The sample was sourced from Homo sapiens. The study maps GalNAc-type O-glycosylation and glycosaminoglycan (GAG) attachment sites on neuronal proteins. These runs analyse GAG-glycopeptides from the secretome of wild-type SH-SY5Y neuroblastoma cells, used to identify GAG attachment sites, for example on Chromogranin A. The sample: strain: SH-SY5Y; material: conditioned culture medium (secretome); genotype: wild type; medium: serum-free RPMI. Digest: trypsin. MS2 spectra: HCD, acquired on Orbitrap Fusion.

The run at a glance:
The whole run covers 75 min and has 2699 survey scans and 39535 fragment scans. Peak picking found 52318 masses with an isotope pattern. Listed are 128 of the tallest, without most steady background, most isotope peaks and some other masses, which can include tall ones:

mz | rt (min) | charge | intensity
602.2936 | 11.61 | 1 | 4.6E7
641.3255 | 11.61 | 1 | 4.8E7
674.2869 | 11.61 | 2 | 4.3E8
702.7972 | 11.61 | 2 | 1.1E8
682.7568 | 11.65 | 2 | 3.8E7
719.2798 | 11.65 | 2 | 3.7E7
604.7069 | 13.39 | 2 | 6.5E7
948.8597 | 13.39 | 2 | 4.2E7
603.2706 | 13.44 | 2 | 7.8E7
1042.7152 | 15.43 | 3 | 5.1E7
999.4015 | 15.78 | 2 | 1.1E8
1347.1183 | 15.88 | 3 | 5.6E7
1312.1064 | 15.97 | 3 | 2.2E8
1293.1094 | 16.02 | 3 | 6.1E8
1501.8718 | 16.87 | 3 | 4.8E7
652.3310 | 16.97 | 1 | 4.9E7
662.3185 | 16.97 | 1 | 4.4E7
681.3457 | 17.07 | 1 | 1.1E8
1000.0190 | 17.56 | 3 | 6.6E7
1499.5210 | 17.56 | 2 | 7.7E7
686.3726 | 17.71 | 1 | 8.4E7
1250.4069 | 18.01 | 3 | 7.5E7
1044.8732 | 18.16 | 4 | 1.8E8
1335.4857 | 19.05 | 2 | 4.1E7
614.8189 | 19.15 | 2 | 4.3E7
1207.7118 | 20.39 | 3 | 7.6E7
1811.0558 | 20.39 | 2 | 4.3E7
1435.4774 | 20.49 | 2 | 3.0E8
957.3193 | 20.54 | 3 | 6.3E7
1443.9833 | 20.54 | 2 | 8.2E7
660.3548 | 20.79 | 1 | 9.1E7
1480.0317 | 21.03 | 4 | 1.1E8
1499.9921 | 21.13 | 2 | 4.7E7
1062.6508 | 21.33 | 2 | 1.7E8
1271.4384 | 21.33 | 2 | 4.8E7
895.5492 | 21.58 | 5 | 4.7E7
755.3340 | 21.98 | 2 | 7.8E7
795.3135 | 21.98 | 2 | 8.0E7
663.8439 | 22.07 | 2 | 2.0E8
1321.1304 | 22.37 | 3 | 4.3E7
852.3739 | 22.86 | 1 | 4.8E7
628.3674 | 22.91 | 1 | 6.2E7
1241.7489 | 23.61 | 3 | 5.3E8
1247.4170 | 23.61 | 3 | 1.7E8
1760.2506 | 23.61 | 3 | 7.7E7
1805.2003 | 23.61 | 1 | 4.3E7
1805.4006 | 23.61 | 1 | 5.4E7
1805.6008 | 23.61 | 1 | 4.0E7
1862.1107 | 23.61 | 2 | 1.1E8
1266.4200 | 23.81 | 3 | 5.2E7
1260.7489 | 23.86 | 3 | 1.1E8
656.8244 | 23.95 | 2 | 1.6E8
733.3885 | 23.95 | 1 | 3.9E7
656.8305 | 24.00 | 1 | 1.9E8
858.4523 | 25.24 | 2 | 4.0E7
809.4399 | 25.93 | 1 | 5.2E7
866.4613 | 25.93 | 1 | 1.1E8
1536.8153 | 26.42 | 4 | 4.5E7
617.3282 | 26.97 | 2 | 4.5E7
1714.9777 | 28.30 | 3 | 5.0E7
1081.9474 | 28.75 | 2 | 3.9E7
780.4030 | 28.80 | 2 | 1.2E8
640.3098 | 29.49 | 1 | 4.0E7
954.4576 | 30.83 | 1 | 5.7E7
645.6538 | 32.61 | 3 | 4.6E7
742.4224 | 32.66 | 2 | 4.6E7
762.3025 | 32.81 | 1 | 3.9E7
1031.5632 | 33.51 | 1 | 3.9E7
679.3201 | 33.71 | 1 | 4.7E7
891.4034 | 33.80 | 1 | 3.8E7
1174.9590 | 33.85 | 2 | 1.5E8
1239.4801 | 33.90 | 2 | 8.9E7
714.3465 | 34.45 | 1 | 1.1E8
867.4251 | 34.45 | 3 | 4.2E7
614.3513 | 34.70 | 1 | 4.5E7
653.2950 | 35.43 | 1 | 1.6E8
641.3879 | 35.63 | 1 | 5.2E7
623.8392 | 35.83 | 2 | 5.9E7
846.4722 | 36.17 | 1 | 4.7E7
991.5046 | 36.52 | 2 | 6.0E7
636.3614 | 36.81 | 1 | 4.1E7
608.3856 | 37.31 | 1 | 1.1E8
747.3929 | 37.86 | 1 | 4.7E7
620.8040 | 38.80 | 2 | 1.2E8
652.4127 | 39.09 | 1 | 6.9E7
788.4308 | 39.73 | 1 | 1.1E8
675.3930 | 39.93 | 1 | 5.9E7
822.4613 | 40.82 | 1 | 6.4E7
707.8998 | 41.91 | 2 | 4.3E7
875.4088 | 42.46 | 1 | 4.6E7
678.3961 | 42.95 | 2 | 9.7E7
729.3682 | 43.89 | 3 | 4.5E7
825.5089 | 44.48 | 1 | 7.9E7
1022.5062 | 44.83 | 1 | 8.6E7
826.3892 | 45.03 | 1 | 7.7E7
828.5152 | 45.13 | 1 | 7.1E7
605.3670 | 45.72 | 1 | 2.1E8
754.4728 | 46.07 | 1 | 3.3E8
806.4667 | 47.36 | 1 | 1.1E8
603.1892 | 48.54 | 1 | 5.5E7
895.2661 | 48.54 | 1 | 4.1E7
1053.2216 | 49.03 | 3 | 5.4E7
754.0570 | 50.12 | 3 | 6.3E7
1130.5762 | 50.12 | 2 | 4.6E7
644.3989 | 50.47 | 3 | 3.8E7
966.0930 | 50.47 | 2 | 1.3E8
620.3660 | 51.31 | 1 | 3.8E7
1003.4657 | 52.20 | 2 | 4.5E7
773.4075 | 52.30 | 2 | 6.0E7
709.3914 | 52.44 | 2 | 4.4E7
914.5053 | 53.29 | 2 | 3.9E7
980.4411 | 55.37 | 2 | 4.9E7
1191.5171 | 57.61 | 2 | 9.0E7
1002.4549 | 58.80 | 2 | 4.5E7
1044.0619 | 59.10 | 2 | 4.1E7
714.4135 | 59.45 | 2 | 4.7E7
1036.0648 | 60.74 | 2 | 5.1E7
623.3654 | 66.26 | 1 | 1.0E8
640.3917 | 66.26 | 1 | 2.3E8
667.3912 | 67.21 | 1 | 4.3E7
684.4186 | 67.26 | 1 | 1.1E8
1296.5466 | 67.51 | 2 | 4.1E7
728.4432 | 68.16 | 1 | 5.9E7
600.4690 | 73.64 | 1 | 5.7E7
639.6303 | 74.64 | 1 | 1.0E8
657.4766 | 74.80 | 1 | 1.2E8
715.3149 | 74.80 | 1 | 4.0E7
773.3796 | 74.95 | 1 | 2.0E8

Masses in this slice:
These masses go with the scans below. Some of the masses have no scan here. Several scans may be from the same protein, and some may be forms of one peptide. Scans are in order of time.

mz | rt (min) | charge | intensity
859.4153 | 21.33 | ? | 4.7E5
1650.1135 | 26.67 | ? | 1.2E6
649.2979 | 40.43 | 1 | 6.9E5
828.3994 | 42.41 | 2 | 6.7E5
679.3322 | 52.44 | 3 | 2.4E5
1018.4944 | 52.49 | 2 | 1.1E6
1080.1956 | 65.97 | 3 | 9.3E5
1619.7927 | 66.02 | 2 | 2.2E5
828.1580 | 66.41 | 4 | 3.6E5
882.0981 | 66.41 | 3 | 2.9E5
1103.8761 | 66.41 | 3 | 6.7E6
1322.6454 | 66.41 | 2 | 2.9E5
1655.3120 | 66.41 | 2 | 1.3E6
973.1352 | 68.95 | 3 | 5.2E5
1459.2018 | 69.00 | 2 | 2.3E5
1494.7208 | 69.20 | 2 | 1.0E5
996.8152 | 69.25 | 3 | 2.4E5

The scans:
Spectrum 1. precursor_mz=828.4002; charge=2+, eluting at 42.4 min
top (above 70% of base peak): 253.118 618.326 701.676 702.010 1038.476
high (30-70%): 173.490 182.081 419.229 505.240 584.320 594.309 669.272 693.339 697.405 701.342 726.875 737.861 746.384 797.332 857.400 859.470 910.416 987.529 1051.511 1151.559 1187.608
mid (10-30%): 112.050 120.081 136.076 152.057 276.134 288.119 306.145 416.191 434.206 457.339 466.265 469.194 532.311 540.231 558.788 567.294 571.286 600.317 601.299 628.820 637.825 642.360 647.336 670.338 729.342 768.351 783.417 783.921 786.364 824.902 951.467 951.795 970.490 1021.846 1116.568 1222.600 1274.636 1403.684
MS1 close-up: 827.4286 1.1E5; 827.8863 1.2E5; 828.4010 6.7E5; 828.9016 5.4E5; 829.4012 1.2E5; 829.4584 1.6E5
Candidate peptides:
* FQSAAIGALQEASEAY, very strong, 99%
Fragment assignments:
* 618.33 = b6
* 253.12 = y2
* 1038.48 = y10
* 910.42 = y8
* 746.38 = b8
* 505.24 = b5
* 797.33 = y7
* 1151.56 = y11
* 859.47 = b9
* 987.53 = b10
* 1187.61 = b12
* 182.08 = y1
* 669.27 = y6
* 288.12 = EAS internal
* 469.19 = y4
* 1403.68 = b14
* 1116.57 = b11
* 136.08 = imm(Y)
* 276.13 = b2
* 601.30 = b6-NH3
* 120.08 = imm(F)
* 600.32 = b6-H2O
* 434.21 = b4
* 416.19 = b4-H2O
* 540.23 = y5
* 1274.64 = b13
* 1222.60 = y12

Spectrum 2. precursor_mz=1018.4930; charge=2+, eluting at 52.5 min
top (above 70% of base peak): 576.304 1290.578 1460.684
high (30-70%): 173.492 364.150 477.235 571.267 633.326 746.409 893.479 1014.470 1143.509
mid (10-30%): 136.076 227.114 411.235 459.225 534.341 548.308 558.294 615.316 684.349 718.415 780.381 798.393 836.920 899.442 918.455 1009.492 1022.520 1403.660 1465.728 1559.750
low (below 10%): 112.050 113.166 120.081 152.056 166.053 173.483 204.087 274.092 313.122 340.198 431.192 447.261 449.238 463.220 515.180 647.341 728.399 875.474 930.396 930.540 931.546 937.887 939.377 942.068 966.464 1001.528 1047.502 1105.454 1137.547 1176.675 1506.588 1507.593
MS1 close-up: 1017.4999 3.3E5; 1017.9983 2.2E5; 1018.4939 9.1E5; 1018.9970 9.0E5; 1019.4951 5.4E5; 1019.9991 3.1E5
Candidate peptides:
* EAYLVGLFEDTNLC[+57.0215]AIHA, very strong, 99%
Fragment assignments:
* 1290.58 = y11
* 1460.68 = y13
* 576.30 = b5
* 746.41 = b7
* 1143.51 = y10
* 477.24 = b4
* 1014.47 = y9
* 571.27 = y5
* 893.48 = b8
* 364.15 = b3
* 633.33 = b6
* 1009.49 = precursor-H2O++
* 411.24 = y4
* 227.11 = y2
* 836.92 = y15++
* 1559.75 = y14
* 1022.52 = b9
* 798.39 = y7
* 1403.66 = y12
* 899.44 = y8
* 558.29 = b5-H2O
* 718.42 = a7
* 918.46 = y16++
* 548.31 = a5
* 136.08 = imm(Y)
* 459.23 = b4-H2O
* 780.38 = y14++
* 684.35 = y6
* 1465.73 = b13
* 615.32 = b6-H2O
* 449.24 = a4
* 728.40 = b7-H2O
* 120.08 = imm(F)
* 1137.55 = b10
* 447.26 = AYLV internal
* 340.20 = y3
* 875.47 = b8-H2O

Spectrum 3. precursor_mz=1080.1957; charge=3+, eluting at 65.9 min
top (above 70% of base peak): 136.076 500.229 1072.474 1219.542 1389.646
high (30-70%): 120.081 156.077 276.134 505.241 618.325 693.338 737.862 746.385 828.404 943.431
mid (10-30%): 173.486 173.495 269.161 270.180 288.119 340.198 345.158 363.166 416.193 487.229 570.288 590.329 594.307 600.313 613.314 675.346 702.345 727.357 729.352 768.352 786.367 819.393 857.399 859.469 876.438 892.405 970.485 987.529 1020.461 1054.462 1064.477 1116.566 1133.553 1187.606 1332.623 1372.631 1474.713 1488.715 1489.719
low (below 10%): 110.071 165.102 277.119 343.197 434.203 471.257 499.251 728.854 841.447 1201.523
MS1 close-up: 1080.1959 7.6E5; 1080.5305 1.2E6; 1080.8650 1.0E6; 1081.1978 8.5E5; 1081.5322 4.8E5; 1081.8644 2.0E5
Relative to scan 1, the neutral mass is about 1582.78 Da heavier. The peaks in common include scan 1's b4, b5, b6, b8, b9, b10, b11 and b12.
Candidate peptides:
* FQSAAIGALQEASEAYLVGLFEDTNLC[+57.0215]AIH, very strong, 99%
Fragment assignments:
* 1219.54 = y10
* 1389.65 = y12
* 1072.47 = y9
* 136.08 = imm(Y)
* 500.23 = y4
* 618.33 = b6
* 156.08 = y1
* 943.43 = y8
* 276.13 = b2
* 828.40 = y7
* 505.24 = b5
* 120.08 = imm(F)
* 746.39 = b8
* 340.20 = y3
* 1489.72 = y13 M+1
* 727.36 = y6
* 859.47 = b9
* 613.31 = y5
* 1332.62 = y11
* 269.16 = y2
* 1488.72 = y13
* 729.35 = b8-NH3
* 1474.71 = b15
* 1116.57 = b11
* 1054.46 = y9-H2O
* 1187.61 = b12
* 987.53 = b10
* 600.31 = b6-H2O
* 363.17 = b3
* 288.12 = EAS internal
* 345.16 = b3-H2O
* 590.33 = a6
* 487.23 = b5-H2O
* 675.35 = b7
* 416.19 = b4-H2O
* 1372.63 = y12-NH3
* 270.18 = LVG internal
* 277.12 = FE internal
* 434.20 = b4
* 1201.52 = y10-H2O
* 110.07 = imm(H)
* 343.20 = SAAI internal

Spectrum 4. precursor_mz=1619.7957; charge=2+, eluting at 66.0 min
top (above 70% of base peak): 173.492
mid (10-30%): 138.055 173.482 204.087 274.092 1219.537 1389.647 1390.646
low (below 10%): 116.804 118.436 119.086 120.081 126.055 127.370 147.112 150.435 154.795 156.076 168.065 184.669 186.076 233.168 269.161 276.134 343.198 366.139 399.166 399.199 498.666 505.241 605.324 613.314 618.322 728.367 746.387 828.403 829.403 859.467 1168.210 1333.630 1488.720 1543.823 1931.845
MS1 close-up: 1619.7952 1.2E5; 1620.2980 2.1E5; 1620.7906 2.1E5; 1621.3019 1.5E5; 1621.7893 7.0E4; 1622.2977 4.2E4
Same neutral mass as scan 3, in a different charge state and at about the same time. The peaks in common include that scan's b9, y1, y2, y5, y7, y10, y12 and y13.
Candidate peptides:
* FQSAAIGALQEASEAYLVGLFEDTNLC[+57.0215]AIH, strong, 90%
Fragment assignments:
* 1390.65 = y12 M+1
* 1389.65 = y12
* 1219.54 = y10
* 120.08 = imm(F)
* 618.32 = b6
* 276.13 = b2
* 746.39 = b8
* 1488.72 = y13
* 859.47 = b9
* 828.40 = y7
* 613.31 = y5
* 728.37 = b8-H2O
* 505.24 = b5
* 156.08 = y1
* 269.16 = y2
* 343.20 = SAAI internal

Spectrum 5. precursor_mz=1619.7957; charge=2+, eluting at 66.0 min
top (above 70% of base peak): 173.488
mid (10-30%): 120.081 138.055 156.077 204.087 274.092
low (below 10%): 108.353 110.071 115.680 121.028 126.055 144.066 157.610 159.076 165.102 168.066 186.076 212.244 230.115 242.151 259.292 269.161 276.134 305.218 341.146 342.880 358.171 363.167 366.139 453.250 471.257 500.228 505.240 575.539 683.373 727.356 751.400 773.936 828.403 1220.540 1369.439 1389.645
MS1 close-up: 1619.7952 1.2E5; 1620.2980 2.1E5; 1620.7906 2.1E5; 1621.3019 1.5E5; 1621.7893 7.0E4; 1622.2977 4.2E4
Same precursor as scan 4 and at about the same time. The peaks in common include scan 4's b2, b5, y1, y2, y7 and y12.
Candidate peptides:
* FQSAAIGALQEASEAYLVGLFEDTNLC[+57.0215]AIH, strong, 90%
Fragment assignments:
* 120.08 = imm(F)
* 156.08 = y1
* 276.13 = b2
* 500.23 = y4
* 358.17 = QSAA internal
* 1389.65 = y12
* 242.15 = AIG internal
* 230.12 = SAA internal
* 269.16 = y2
* 828.40 = y7
* 727.36 = y6
* 505.24 = b5
* 110.07 = imm(H)
* 363.17 = b3

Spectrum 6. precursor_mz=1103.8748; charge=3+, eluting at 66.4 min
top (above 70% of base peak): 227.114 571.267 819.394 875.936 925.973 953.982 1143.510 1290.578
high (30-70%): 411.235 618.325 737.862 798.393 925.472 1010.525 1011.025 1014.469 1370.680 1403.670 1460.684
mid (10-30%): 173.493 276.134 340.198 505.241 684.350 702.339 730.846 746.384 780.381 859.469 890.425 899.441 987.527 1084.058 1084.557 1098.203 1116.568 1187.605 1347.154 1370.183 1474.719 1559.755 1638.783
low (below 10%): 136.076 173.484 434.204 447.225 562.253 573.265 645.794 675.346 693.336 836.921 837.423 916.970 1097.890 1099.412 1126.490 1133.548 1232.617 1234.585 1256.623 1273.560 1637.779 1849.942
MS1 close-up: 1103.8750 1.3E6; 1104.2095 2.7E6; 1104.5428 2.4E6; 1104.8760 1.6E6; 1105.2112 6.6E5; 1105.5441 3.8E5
Relative to scan 4, the neutral mass is about 71.03 Da heavier. The peaks in common include scan 4's b2, b5, b6, b8 and b9. Shifted by that mass: scan 4's y5 to 684.35 (y6 here), y7 to 899.44 (y8 here), y10 to 1290.58 (y11 here), y12 to 1460.68 (y13 here), y13 to 1559.76 (y14 here).
Candidate peptides:
* FQSAAIGALQEASEAYLVGLFEDTNLC[+57.0215]AIHA, very strong, 99%
Fragment assignments:
* 571.27 = y5
* 1290.58 = y11
* 1143.51 = y10
* 227.11 = y2
* 1460.68 = y13
* 411.24 = y4
* 1014.47 = y9
* 618.33 = b6
* 798.39 = y7
* 1403.67 = b14
* 684.35 = y6
* 859.47 = b9
* 1098.20 = precursor-NH3+++
* 899.44 = y8
* 746.38 = b8
* 505.24 = b5
* 340.20 = y3
* 730.85 = y13++
* 702.34 = y12++
* 1474.72 = b15
* 1187.61 = b12
* 987.53 = b10
* 780.38 = y14++
* 1559.76 = y14
* 1116.57 = b11
* 1638.78 = b16 M+1
* 276.13 = b2
* 1637.78 = b16
* 136.08 = imm(Y)
* 675.35 = b7
* 837.42 = y15++ M+1
* 434.20 = b4
* 1849.94 = b18
* 645.79 = y11++
* 693.34 = y12-H2O++
* 1126.49 = y10-NH3
* 1273.56 = y11-NH3
* 1256.62 = b13-H2O
* 447.23 = GLFE internal
* 836.92 = y15++

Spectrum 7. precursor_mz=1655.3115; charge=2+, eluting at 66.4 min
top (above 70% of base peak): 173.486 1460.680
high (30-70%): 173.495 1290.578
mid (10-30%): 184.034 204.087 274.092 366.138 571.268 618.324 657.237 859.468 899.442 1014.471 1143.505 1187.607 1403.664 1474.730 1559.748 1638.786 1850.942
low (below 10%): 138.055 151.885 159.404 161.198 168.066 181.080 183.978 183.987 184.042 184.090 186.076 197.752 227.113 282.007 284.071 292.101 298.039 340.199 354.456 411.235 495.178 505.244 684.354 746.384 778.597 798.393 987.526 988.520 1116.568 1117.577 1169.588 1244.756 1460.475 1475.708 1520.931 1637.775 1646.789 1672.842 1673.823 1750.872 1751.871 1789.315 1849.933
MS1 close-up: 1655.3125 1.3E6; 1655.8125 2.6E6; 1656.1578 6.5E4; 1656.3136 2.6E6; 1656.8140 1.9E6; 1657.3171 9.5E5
The same neutral mass as scan 6, in a different charge state and at about the same time. Shared peaks include that scan's y6, y7, y8, y9, y10, y11, y13 and y14.
Candidate peptides:
* FQSAAIGALQEASEAYLVGLFEDTNLC[+57.0215]AIHA, very strong, 99%
Fragment assignments:
* 1460.68 = y13
* 1290.58 = y11
* 571.27 = y5
* 1143.51 = y10
* 1403.66 = b14
* 618.32 = b6
* 1559.75 = y14
* 1474.73 = b15
* 859.47 = b9
* 1014.47 = y9
* 1850.94 = b18 M+1
* 899.44 = y8
* 1638.79 = b16 M+1
* 1187.61 = b12
* 746.38 = b8
* 227.11 = y2
* 1751.87 = b17 M+1
* 1646.79 = precursor-NH3++
* 411.24 = y4
* 1849.93 = b18
* 1637.78 = b16
* 1117.58 = b11 M+1
* 798.39 = y7
* 1672.84 = y15
* 987.53 = b10
* 1116.57 = b11
* 684.35 = y6
* 340.20 = y3
* 1169.59 = b12-H2O
* 1750.87 = b17
* 505.24 = b5

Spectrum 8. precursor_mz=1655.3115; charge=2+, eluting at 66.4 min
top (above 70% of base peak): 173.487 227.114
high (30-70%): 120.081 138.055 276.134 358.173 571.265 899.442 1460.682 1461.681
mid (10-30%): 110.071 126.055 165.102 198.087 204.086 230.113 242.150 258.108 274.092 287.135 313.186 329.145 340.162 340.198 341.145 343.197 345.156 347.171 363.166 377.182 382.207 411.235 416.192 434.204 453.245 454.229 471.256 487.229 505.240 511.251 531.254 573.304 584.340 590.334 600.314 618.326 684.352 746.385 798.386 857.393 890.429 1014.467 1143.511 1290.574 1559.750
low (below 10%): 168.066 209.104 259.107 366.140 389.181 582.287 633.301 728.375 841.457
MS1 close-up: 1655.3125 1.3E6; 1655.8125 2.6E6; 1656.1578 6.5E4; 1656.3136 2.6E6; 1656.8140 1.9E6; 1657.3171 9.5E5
The same precursor as scan 7 and at about the same time. Recurring here: that scan's y6, y7, y8, y9, y10, y11, y13 and y14.
Candidate peptides:
* FQSAAIGALQEASEAYLVGLFEDTNLC[+57.0215]AIHA, very strong, 99%
Fragment assignments:
* 227.11 = y2
* 276.13 = b2
* 120.08 = imm(F)
* 1461.68 = y13 M+1
* 571.27 = y5
* 899.44 = y8
* 1460.68 = y13
* 358.17 = QSAA internal
* 230.11 = SAA internal
* 345.16 = b3-H2O
* 110.07 = imm(H)
* 242.15 = LQ internal
* 1290.57 = y11
* 1143.51 = y10
* 487.23 = b5-H2O
* 505.24 = b5
* 1014.47 = y9
* 416.19 = b4-H2O
* 411.24 = y4
* 258.11 = QE internal
* 434.20 = b4
* 340.20 = y3
* 363.17 = b3
* 1559.75 = y14
* 343.20 = SAAI internal
* 313.19 = ALQ internal
* 746.39 = b8
* 329.15 = QEA internal
* 287.14 = QSA internal
* 600.31 = b6-H2O
* 684.35 = y6
* 798.39 = y7
* 618.33 = b6
* 841.46 = b9-H2O
* 209.10 = y2-H2O
* 259.11 = b2-NH3
* 728.38 = b8-H2O

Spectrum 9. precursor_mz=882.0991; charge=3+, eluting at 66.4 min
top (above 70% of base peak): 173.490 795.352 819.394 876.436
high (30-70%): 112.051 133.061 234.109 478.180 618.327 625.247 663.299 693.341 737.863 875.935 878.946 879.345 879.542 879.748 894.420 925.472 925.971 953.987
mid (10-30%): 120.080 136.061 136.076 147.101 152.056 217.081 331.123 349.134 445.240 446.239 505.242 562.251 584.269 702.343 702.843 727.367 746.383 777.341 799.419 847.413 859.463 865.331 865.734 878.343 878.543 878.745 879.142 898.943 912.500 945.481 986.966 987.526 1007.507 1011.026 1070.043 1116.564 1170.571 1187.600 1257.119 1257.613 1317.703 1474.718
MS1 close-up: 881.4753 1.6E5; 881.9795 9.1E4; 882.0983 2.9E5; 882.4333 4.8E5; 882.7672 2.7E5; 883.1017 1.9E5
Against scan 3, this peptide measures about 594.29 Da lighter. Shared peaks include that scan's b5, b6, b8, b9, b10, b11, b12 and b15. Moved by the same mass: scan 3's y7 to 234.11 (y2 here), y8 to 349.13 (y3 here), y9 to 478.18 (y4 here), y10 to 625.25 (y5 here), y12 to 795.35 (y7 here).
Candidate peptides:
* FQSAAIGALQEASEAYLVGLFEDTN, very strong, 99%
Fragment assignments:
* 795.35 = y7
* 894.42 = y8
* 133.06 = y1
* 618.33 = b6
* 625.25 = y5
* 234.11 = y2
* 478.18 = y4
* 349.13 = y3
* 777.34 = y7-H2O
* 505.24 = b5
* 1007.51 = y9
* 136.08 = imm(Y)
* 1170.57 = y10
* 1257.61 = b13-NH3
* 120.08 = imm(F)
* 746.38 = b8
* 1187.60 = b12
* 859.46 = b9
* 987.53 = b10
* 1474.72 = b15
* 217.08 = y2-NH3
* 331.12 = y3-H2O
* 1116.56 = b11

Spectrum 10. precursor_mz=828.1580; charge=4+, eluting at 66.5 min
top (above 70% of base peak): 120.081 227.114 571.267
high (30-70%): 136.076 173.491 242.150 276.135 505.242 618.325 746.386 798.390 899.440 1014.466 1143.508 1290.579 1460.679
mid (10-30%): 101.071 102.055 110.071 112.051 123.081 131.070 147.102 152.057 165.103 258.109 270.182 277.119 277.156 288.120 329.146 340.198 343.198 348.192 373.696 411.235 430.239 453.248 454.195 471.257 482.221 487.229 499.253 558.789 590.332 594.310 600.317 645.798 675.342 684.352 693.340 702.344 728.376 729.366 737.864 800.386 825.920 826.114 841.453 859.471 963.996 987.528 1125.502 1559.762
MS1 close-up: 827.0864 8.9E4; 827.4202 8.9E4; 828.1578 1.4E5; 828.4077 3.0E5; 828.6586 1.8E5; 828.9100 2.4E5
Same neutral mass as scan 6, at another charge and at about the same time. The peaks in common include scan 6's y8, y9, y10, y11, y11++, y12++, y13 and y14.
Candidate peptides:
* FQSAAIGALQEASEAYLVGLFEDTNLC[+57.0215]AIHA, very strong, 99%
Fragment assignments:
* 120.08 = imm(F)
* 227.11 = y2
* 571.27 = y5
* 746.39 = b8
* 1290.58 = y11
* 136.08 = imm(Y)
* 1014.47 = y9
* 618.33 = b6
* 1143.51 = y10
* 1460.68 = y13
* 276.14 = b2
* 505.24 = b5
* 899.44 = y8
* 242.15 = LQ internal
* 798.39 = y7
* 411.24 = y4
* 684.35 = y6
* 277.12 = FE internal
* 675.34 = b7
* 859.47 = b9
* 728.38 = b8-H2O
* 702.34 = y12++
* 288.12 = EAS internal
* 729.37 = b8-NH3
* 258.11 = QE internal
* 270.18 = LVG internal
* 693.34 = y12-H2O++
* 600.32 = b6-H2O
* 645.80 = y11++
* 110.07 = imm(H)
* 277.16 = YL internal
* 987.53 = b10
* 841.45 = b9-H2O
* 348.19 = AYL internal
* 1125.50 = y10-H2O
* 102.06 = imm(E)
* 329.15 = QEA internal
* 340.20 = y3
* 343.20 = SAAI internal
* 487.23 = b5-H2O
* 1559.76 = y14
* 101.07 = imm(Q)
* 482.22 = C[+57.0215]AIH internal
* 590.33 = a6

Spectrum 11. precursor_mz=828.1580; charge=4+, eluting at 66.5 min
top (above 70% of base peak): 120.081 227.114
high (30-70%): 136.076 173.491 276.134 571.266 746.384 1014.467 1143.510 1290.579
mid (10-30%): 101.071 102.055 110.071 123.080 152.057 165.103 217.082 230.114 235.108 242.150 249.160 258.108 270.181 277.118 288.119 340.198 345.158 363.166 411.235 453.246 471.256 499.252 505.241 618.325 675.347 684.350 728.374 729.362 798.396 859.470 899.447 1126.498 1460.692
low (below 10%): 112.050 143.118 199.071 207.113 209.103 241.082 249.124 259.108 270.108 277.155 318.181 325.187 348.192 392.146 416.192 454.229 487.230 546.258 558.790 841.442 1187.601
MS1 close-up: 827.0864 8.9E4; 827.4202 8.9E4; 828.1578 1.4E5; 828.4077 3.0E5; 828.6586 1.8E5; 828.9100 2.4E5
The same precursor as scan 10 and at about the same time. Recurring here: scan 10's y5, y6, y7, y8, y9, y10, y11 and y13.
Candidate peptides:
* FQSAAIGALQEASEAYLVGLFEDTNLC[+57.0215]AIHA, very strong, 99%
Fragment assignments:
* 120.08 = imm(F)
* 227.11 = y2
* 136.08 = imm(Y)
* 1143.51 = y10
* 746.38 = b8
* 571.27 = y5
* 276.13 = b2
* 1014.47 = y9
* 1290.58 = y11
* 618.33 = b6
* 288.12 = EAS internal
* 242.15 = LQ internal
* 505.24 = b5
* 110.07 = imm(H)
* 899.45 = y8
* 684.35 = y6
* 258.11 = QE internal
* 411.24 = y4
* 675.35 = b7
* 340.20 = y3
* 1460.69 = y13
* 217.08 = SE internal
* 798.40 = y7
* 230.11 = SAA internal
* 345.16 = b3-H2O
* 102.06 = imm(E)
* 363.17 = b3
* 277.12 = FE internal
* 235.11 = AY internal
* 729.36 = b8-NH3
* 728.37 = b8-H2O
* 270.18 = LVG internal
* 101.07 = imm(Q)
* 249.16 = YL-CO internal
* 859.47 = b9
* 487.23 = b5-H2O
* 207.11 = AY-CO internal
* 199.07 = SE-H2O internal
* 392.15 = FED internal
* 209.10 = y2-H2O
* 259.11 = b2-NH3
* 348.19 = AYL internal
* 318.18 = GLF internal
* 416.19 = b4-H2O
* 270.11 = EAS-H2O internal
* 249.12 = FE-CO internal
* 1187.60 = b12
* 277.16 = YL internal

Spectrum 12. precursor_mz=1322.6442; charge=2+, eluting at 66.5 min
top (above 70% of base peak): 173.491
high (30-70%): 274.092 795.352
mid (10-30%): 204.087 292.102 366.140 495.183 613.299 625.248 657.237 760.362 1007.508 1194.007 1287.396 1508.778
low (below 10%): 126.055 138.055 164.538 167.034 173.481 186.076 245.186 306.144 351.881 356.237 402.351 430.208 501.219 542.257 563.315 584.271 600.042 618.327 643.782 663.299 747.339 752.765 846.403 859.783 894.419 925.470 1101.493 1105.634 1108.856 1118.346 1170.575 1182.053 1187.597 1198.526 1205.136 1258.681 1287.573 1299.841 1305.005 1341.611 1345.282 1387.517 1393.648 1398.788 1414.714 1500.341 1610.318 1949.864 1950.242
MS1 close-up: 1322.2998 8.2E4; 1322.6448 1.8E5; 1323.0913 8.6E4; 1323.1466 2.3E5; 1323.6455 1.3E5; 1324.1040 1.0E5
Same neutral mass as scan 9, in a different charge state and at about the same time. Recurring here: scan 9's b6, b12, y5, y7, y8, y9 and y10.
Candidate peptides:
* FQSAAIGALQEASEAYLVGLFEDTN, strong, 90%
Fragment assignments:
* 795.35 = y7
* 1007.51 = y9
* 625.25 = y5
* 1170.58 = y10
* 894.42 = y8
* 1187.60 = b12
* 618.33 = b6

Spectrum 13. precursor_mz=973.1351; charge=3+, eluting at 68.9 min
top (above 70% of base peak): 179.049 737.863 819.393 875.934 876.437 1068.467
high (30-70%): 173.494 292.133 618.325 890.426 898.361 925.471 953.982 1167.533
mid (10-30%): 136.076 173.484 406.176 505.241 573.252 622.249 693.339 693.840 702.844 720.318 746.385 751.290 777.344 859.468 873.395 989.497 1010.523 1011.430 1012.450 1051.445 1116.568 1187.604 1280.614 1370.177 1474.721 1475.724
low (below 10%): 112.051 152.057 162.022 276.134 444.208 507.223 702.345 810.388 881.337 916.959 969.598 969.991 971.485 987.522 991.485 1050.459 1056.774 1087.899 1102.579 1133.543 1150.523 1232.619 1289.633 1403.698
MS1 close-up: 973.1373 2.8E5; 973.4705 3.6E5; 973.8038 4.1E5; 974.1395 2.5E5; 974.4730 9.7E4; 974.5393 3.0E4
Compared with scan 9, this peptide measures about 273.11 Da heavier. Recurring here: scan 9's b5, b6, b8, b9, b10, b11, b12 and b15. Moved by the same mass: that scan's y1 to 406.18 (y3 here), y2 to 507.22 (y4 here), y3 to 622.25 (y5 here), y4 to 751.29 (y6 here), y5 to 898.36 (y7 here).
Candidate peptides:
* FQSAAIGALQEASEAYLVGLFEDTNLC[+57.0215], very strong, 99%
Fragment assignments:
* 1068.47 = y9
* 179.05 = y1
* 898.36 = y7
* 1167.53 = y10
* 618.33 = b6
* 292.13 = y2
* 751.29 = y6
* 746.39 = b8
* 505.24 = b5
* 136.08 = imm(Y)
* 859.47 = b9
* 1187.60 = b12
* 1051.45 = y9-NH3
* 406.18 = y3
* 1475.72 = b15 M+1
* 622.25 = y5
* 1116.57 = b11
* 1474.72 = b15
* 1280.61 = y11
* 987.52 = b10
* 276.13 = b2
* 881.34 = y7-NH3
* 1050.46 = y9-H2O
* 507.22 = y4
* 444.21 = DTNL internal

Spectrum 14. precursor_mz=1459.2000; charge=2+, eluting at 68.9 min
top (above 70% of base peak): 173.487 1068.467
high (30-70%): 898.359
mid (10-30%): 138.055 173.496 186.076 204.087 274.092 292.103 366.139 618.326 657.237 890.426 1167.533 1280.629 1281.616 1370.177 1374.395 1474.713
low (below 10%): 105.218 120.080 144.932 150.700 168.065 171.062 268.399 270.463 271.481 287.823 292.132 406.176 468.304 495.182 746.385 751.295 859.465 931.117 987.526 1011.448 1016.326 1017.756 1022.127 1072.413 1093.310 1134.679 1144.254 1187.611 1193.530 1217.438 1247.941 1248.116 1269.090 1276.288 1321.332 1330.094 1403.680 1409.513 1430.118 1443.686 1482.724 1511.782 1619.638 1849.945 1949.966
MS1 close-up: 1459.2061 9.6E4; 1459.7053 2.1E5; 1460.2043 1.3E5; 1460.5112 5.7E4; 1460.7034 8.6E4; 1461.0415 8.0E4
The same neutral mass as scan 13, at another charge and at about the same time. The peaks in common include that scan's b15, y2, y3, y6, y7, y9, y10 and y11.
Candidate peptides:
* FQSAAIGALQEASEAYLVGLFEDTNLC[+57.0215], very strong, 99%
Fragment assignments:
* 1068.47 = y9
* 898.36 = y7
* 1280.63 = y11
* 1167.53 = y10
* 618.33 = b6
* 1474.71 = b15
* 751.30 = y6
* 859.47 = b9
* 987.53 = b10
* 1187.61 = b12
* 1849.95 = b18
* 1443.69 = y12
* 1403.68 = b14
* 406.18 = y3
* 1011.45 = y8
* 292.13 = y2
* 746.39 = b8
* 120.08 = imm(F)

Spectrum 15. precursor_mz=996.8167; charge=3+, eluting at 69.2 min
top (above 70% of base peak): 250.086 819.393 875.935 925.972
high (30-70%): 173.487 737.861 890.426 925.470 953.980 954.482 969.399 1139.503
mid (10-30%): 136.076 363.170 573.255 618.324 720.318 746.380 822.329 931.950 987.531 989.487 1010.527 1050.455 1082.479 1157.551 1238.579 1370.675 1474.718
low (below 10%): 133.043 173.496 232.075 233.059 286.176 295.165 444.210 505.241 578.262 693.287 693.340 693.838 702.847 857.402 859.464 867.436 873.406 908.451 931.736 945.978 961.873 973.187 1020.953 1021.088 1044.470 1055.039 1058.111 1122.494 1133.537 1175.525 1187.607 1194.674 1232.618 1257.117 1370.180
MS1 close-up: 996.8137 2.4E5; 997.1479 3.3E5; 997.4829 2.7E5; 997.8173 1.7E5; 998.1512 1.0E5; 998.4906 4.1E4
Compared with scan 14, this peptide measures about 71.04 Da heavier. Recurring here: that scan's b6, b8, b9, b10, b12 and b15. Moved by the same mass: that scan's y6 to 822.33 (y7 here), y7 to 969.40 (y8 here), y8 to 1082.48 (y9 here), y9 to 1139.50 (y10 here), y10 to 1238.58 (y11 here).
Candidate peptides:
* FQSAAIGALQEASEAYLVGLFEDTNLC[+57.0215]A, very strong, 99%
Fragment assignments:
* 250.09 = y2
* 1139.50 = y10
* 969.40 = y8
* 618.32 = b6
* 822.33 = y7
* 1238.58 = y11
* 1082.48 = y9
* 136.08 = imm(Y)
* 746.38 = b8
* 1474.72 = b15
* 987.53 = b10
* 363.17 = b3
* 859.46 = b9
* 133.04 = imm(C(cam))
* 505.24 = b5
* 1187.61 = b12
* 693.29 = y6
* 578.26 = y5
* 232.08 = y2-H2O
* 444.21 = DTNL internal

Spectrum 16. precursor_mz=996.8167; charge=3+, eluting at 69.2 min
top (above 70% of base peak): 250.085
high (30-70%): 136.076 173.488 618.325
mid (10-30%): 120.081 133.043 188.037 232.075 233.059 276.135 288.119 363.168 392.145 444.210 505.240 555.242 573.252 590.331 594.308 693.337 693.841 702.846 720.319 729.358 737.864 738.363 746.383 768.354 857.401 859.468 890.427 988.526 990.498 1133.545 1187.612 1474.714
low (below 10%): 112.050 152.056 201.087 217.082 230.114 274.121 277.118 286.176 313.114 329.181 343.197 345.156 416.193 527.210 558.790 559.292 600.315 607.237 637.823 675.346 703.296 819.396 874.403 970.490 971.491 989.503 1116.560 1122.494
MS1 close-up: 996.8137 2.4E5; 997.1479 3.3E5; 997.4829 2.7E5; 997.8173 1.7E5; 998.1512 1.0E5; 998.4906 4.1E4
Same precursor as scan 15 and at about the same time. Shared peaks include scan 15's b3, b5, b6, b8, b9, b12, b15 and y2.
Candidate peptides:
* FQSAAIGALQEASEAYLVGLFEDTNLC[+57.0215]A, strong, 90%
Fragment assignments:
* 250.09 = y2
* 136.08 = imm(Y)
* 618.33 = b6
* 120.08 = imm(F)
* 505.24 = b5
* 276.14 = b2
* 746.38 = b8
* 859.47 = b9
* 232.08 = y2-H2O
* 1474.71 = b15
* 363.17 = b3
* 729.36 = b8-NH3
* 444.21 = DTNL internal
* 288.12 = EAS internal
* 133.04 = imm(C(cam))
* 1187.61 = b12
* 392.15 = FED internal
* 590.33 = a6
* 217.08 = SE internal
* 277.12 = FE internal
* 1116.56 = b11
* 343.20 = SAAI internal
* 329.18 = TNL internal
* 201.09 = EA internal
* 230.11 = SAA internal
* 345.16 = b3-H2O
* 274.12 = LC[+57.0215] internal
* 600.32 = b6-H2O
* 675.35 = b7
* 416.19 = b4-H2O

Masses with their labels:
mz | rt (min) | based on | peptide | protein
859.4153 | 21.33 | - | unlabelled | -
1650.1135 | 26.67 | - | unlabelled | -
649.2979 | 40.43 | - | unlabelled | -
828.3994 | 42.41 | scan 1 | FQSAAIGALQEASEAY | H3-3A (or a close relative)
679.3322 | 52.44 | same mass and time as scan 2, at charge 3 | EAYLVGLFEDTNLC[+57.0215]AIHA | H3-3A (or a close relative)
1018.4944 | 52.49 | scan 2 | EAYLVGLFEDTNLC[+57.0215]AIHA | H3-3A (or a close relative)
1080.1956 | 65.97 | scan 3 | FQSAAIGALQEASEAYLVGLFEDTNLC[+57.0215]AIH | H3-3A
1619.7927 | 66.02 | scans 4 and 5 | FQSAAIGALQEASEAYLVGLFEDTNLC[+57.0215]AIH | H3-3A
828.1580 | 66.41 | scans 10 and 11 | FQSAAIGALQEASEAYLVGLFEDTNLC[+57.0215]AIHA | H3-3A
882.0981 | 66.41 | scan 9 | FQSAAIGALQEASEAYLVGLFEDTN | H3-3A
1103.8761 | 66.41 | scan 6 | FQSAAIGALQEASEAYLVGLFEDTNLC[+57.0215]AIHA | H3-3A
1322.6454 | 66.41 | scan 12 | FQSAAIGALQEASEAYLVGLFEDTN | H3-3A
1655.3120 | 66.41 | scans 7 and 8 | FQSAAIGALQEASEAYLVGLFEDTNLC[+57.0215]AIHA | H3-3A
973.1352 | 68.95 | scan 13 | FQSAAIGALQEASEAYLVGLFEDTNLC[+57.0215] | H3-3A
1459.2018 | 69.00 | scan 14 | FQSAAIGALQEASEAYLVGLFEDTNLC[+57.0215] | H3-3A
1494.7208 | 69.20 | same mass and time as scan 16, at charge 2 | FQSAAIGALQEASEAYLVGLFEDTNLC[+57.0215]A | H3-3A
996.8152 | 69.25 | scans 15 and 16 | FQSAAIGALQEASEAYLVGLFEDTNLC[+57.0215]A | H3-3A

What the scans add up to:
- Scans 1, 2, 3, 4, 5, 6, 7, 8, 9, 10, 11, 12, 13, 14, 15 and 16: 7 peptides of Histone H3.3 (H3-3A, P84243). These scans cover residues 85-115 of its 136 residues. 2 of the peptides could also come from a close relative.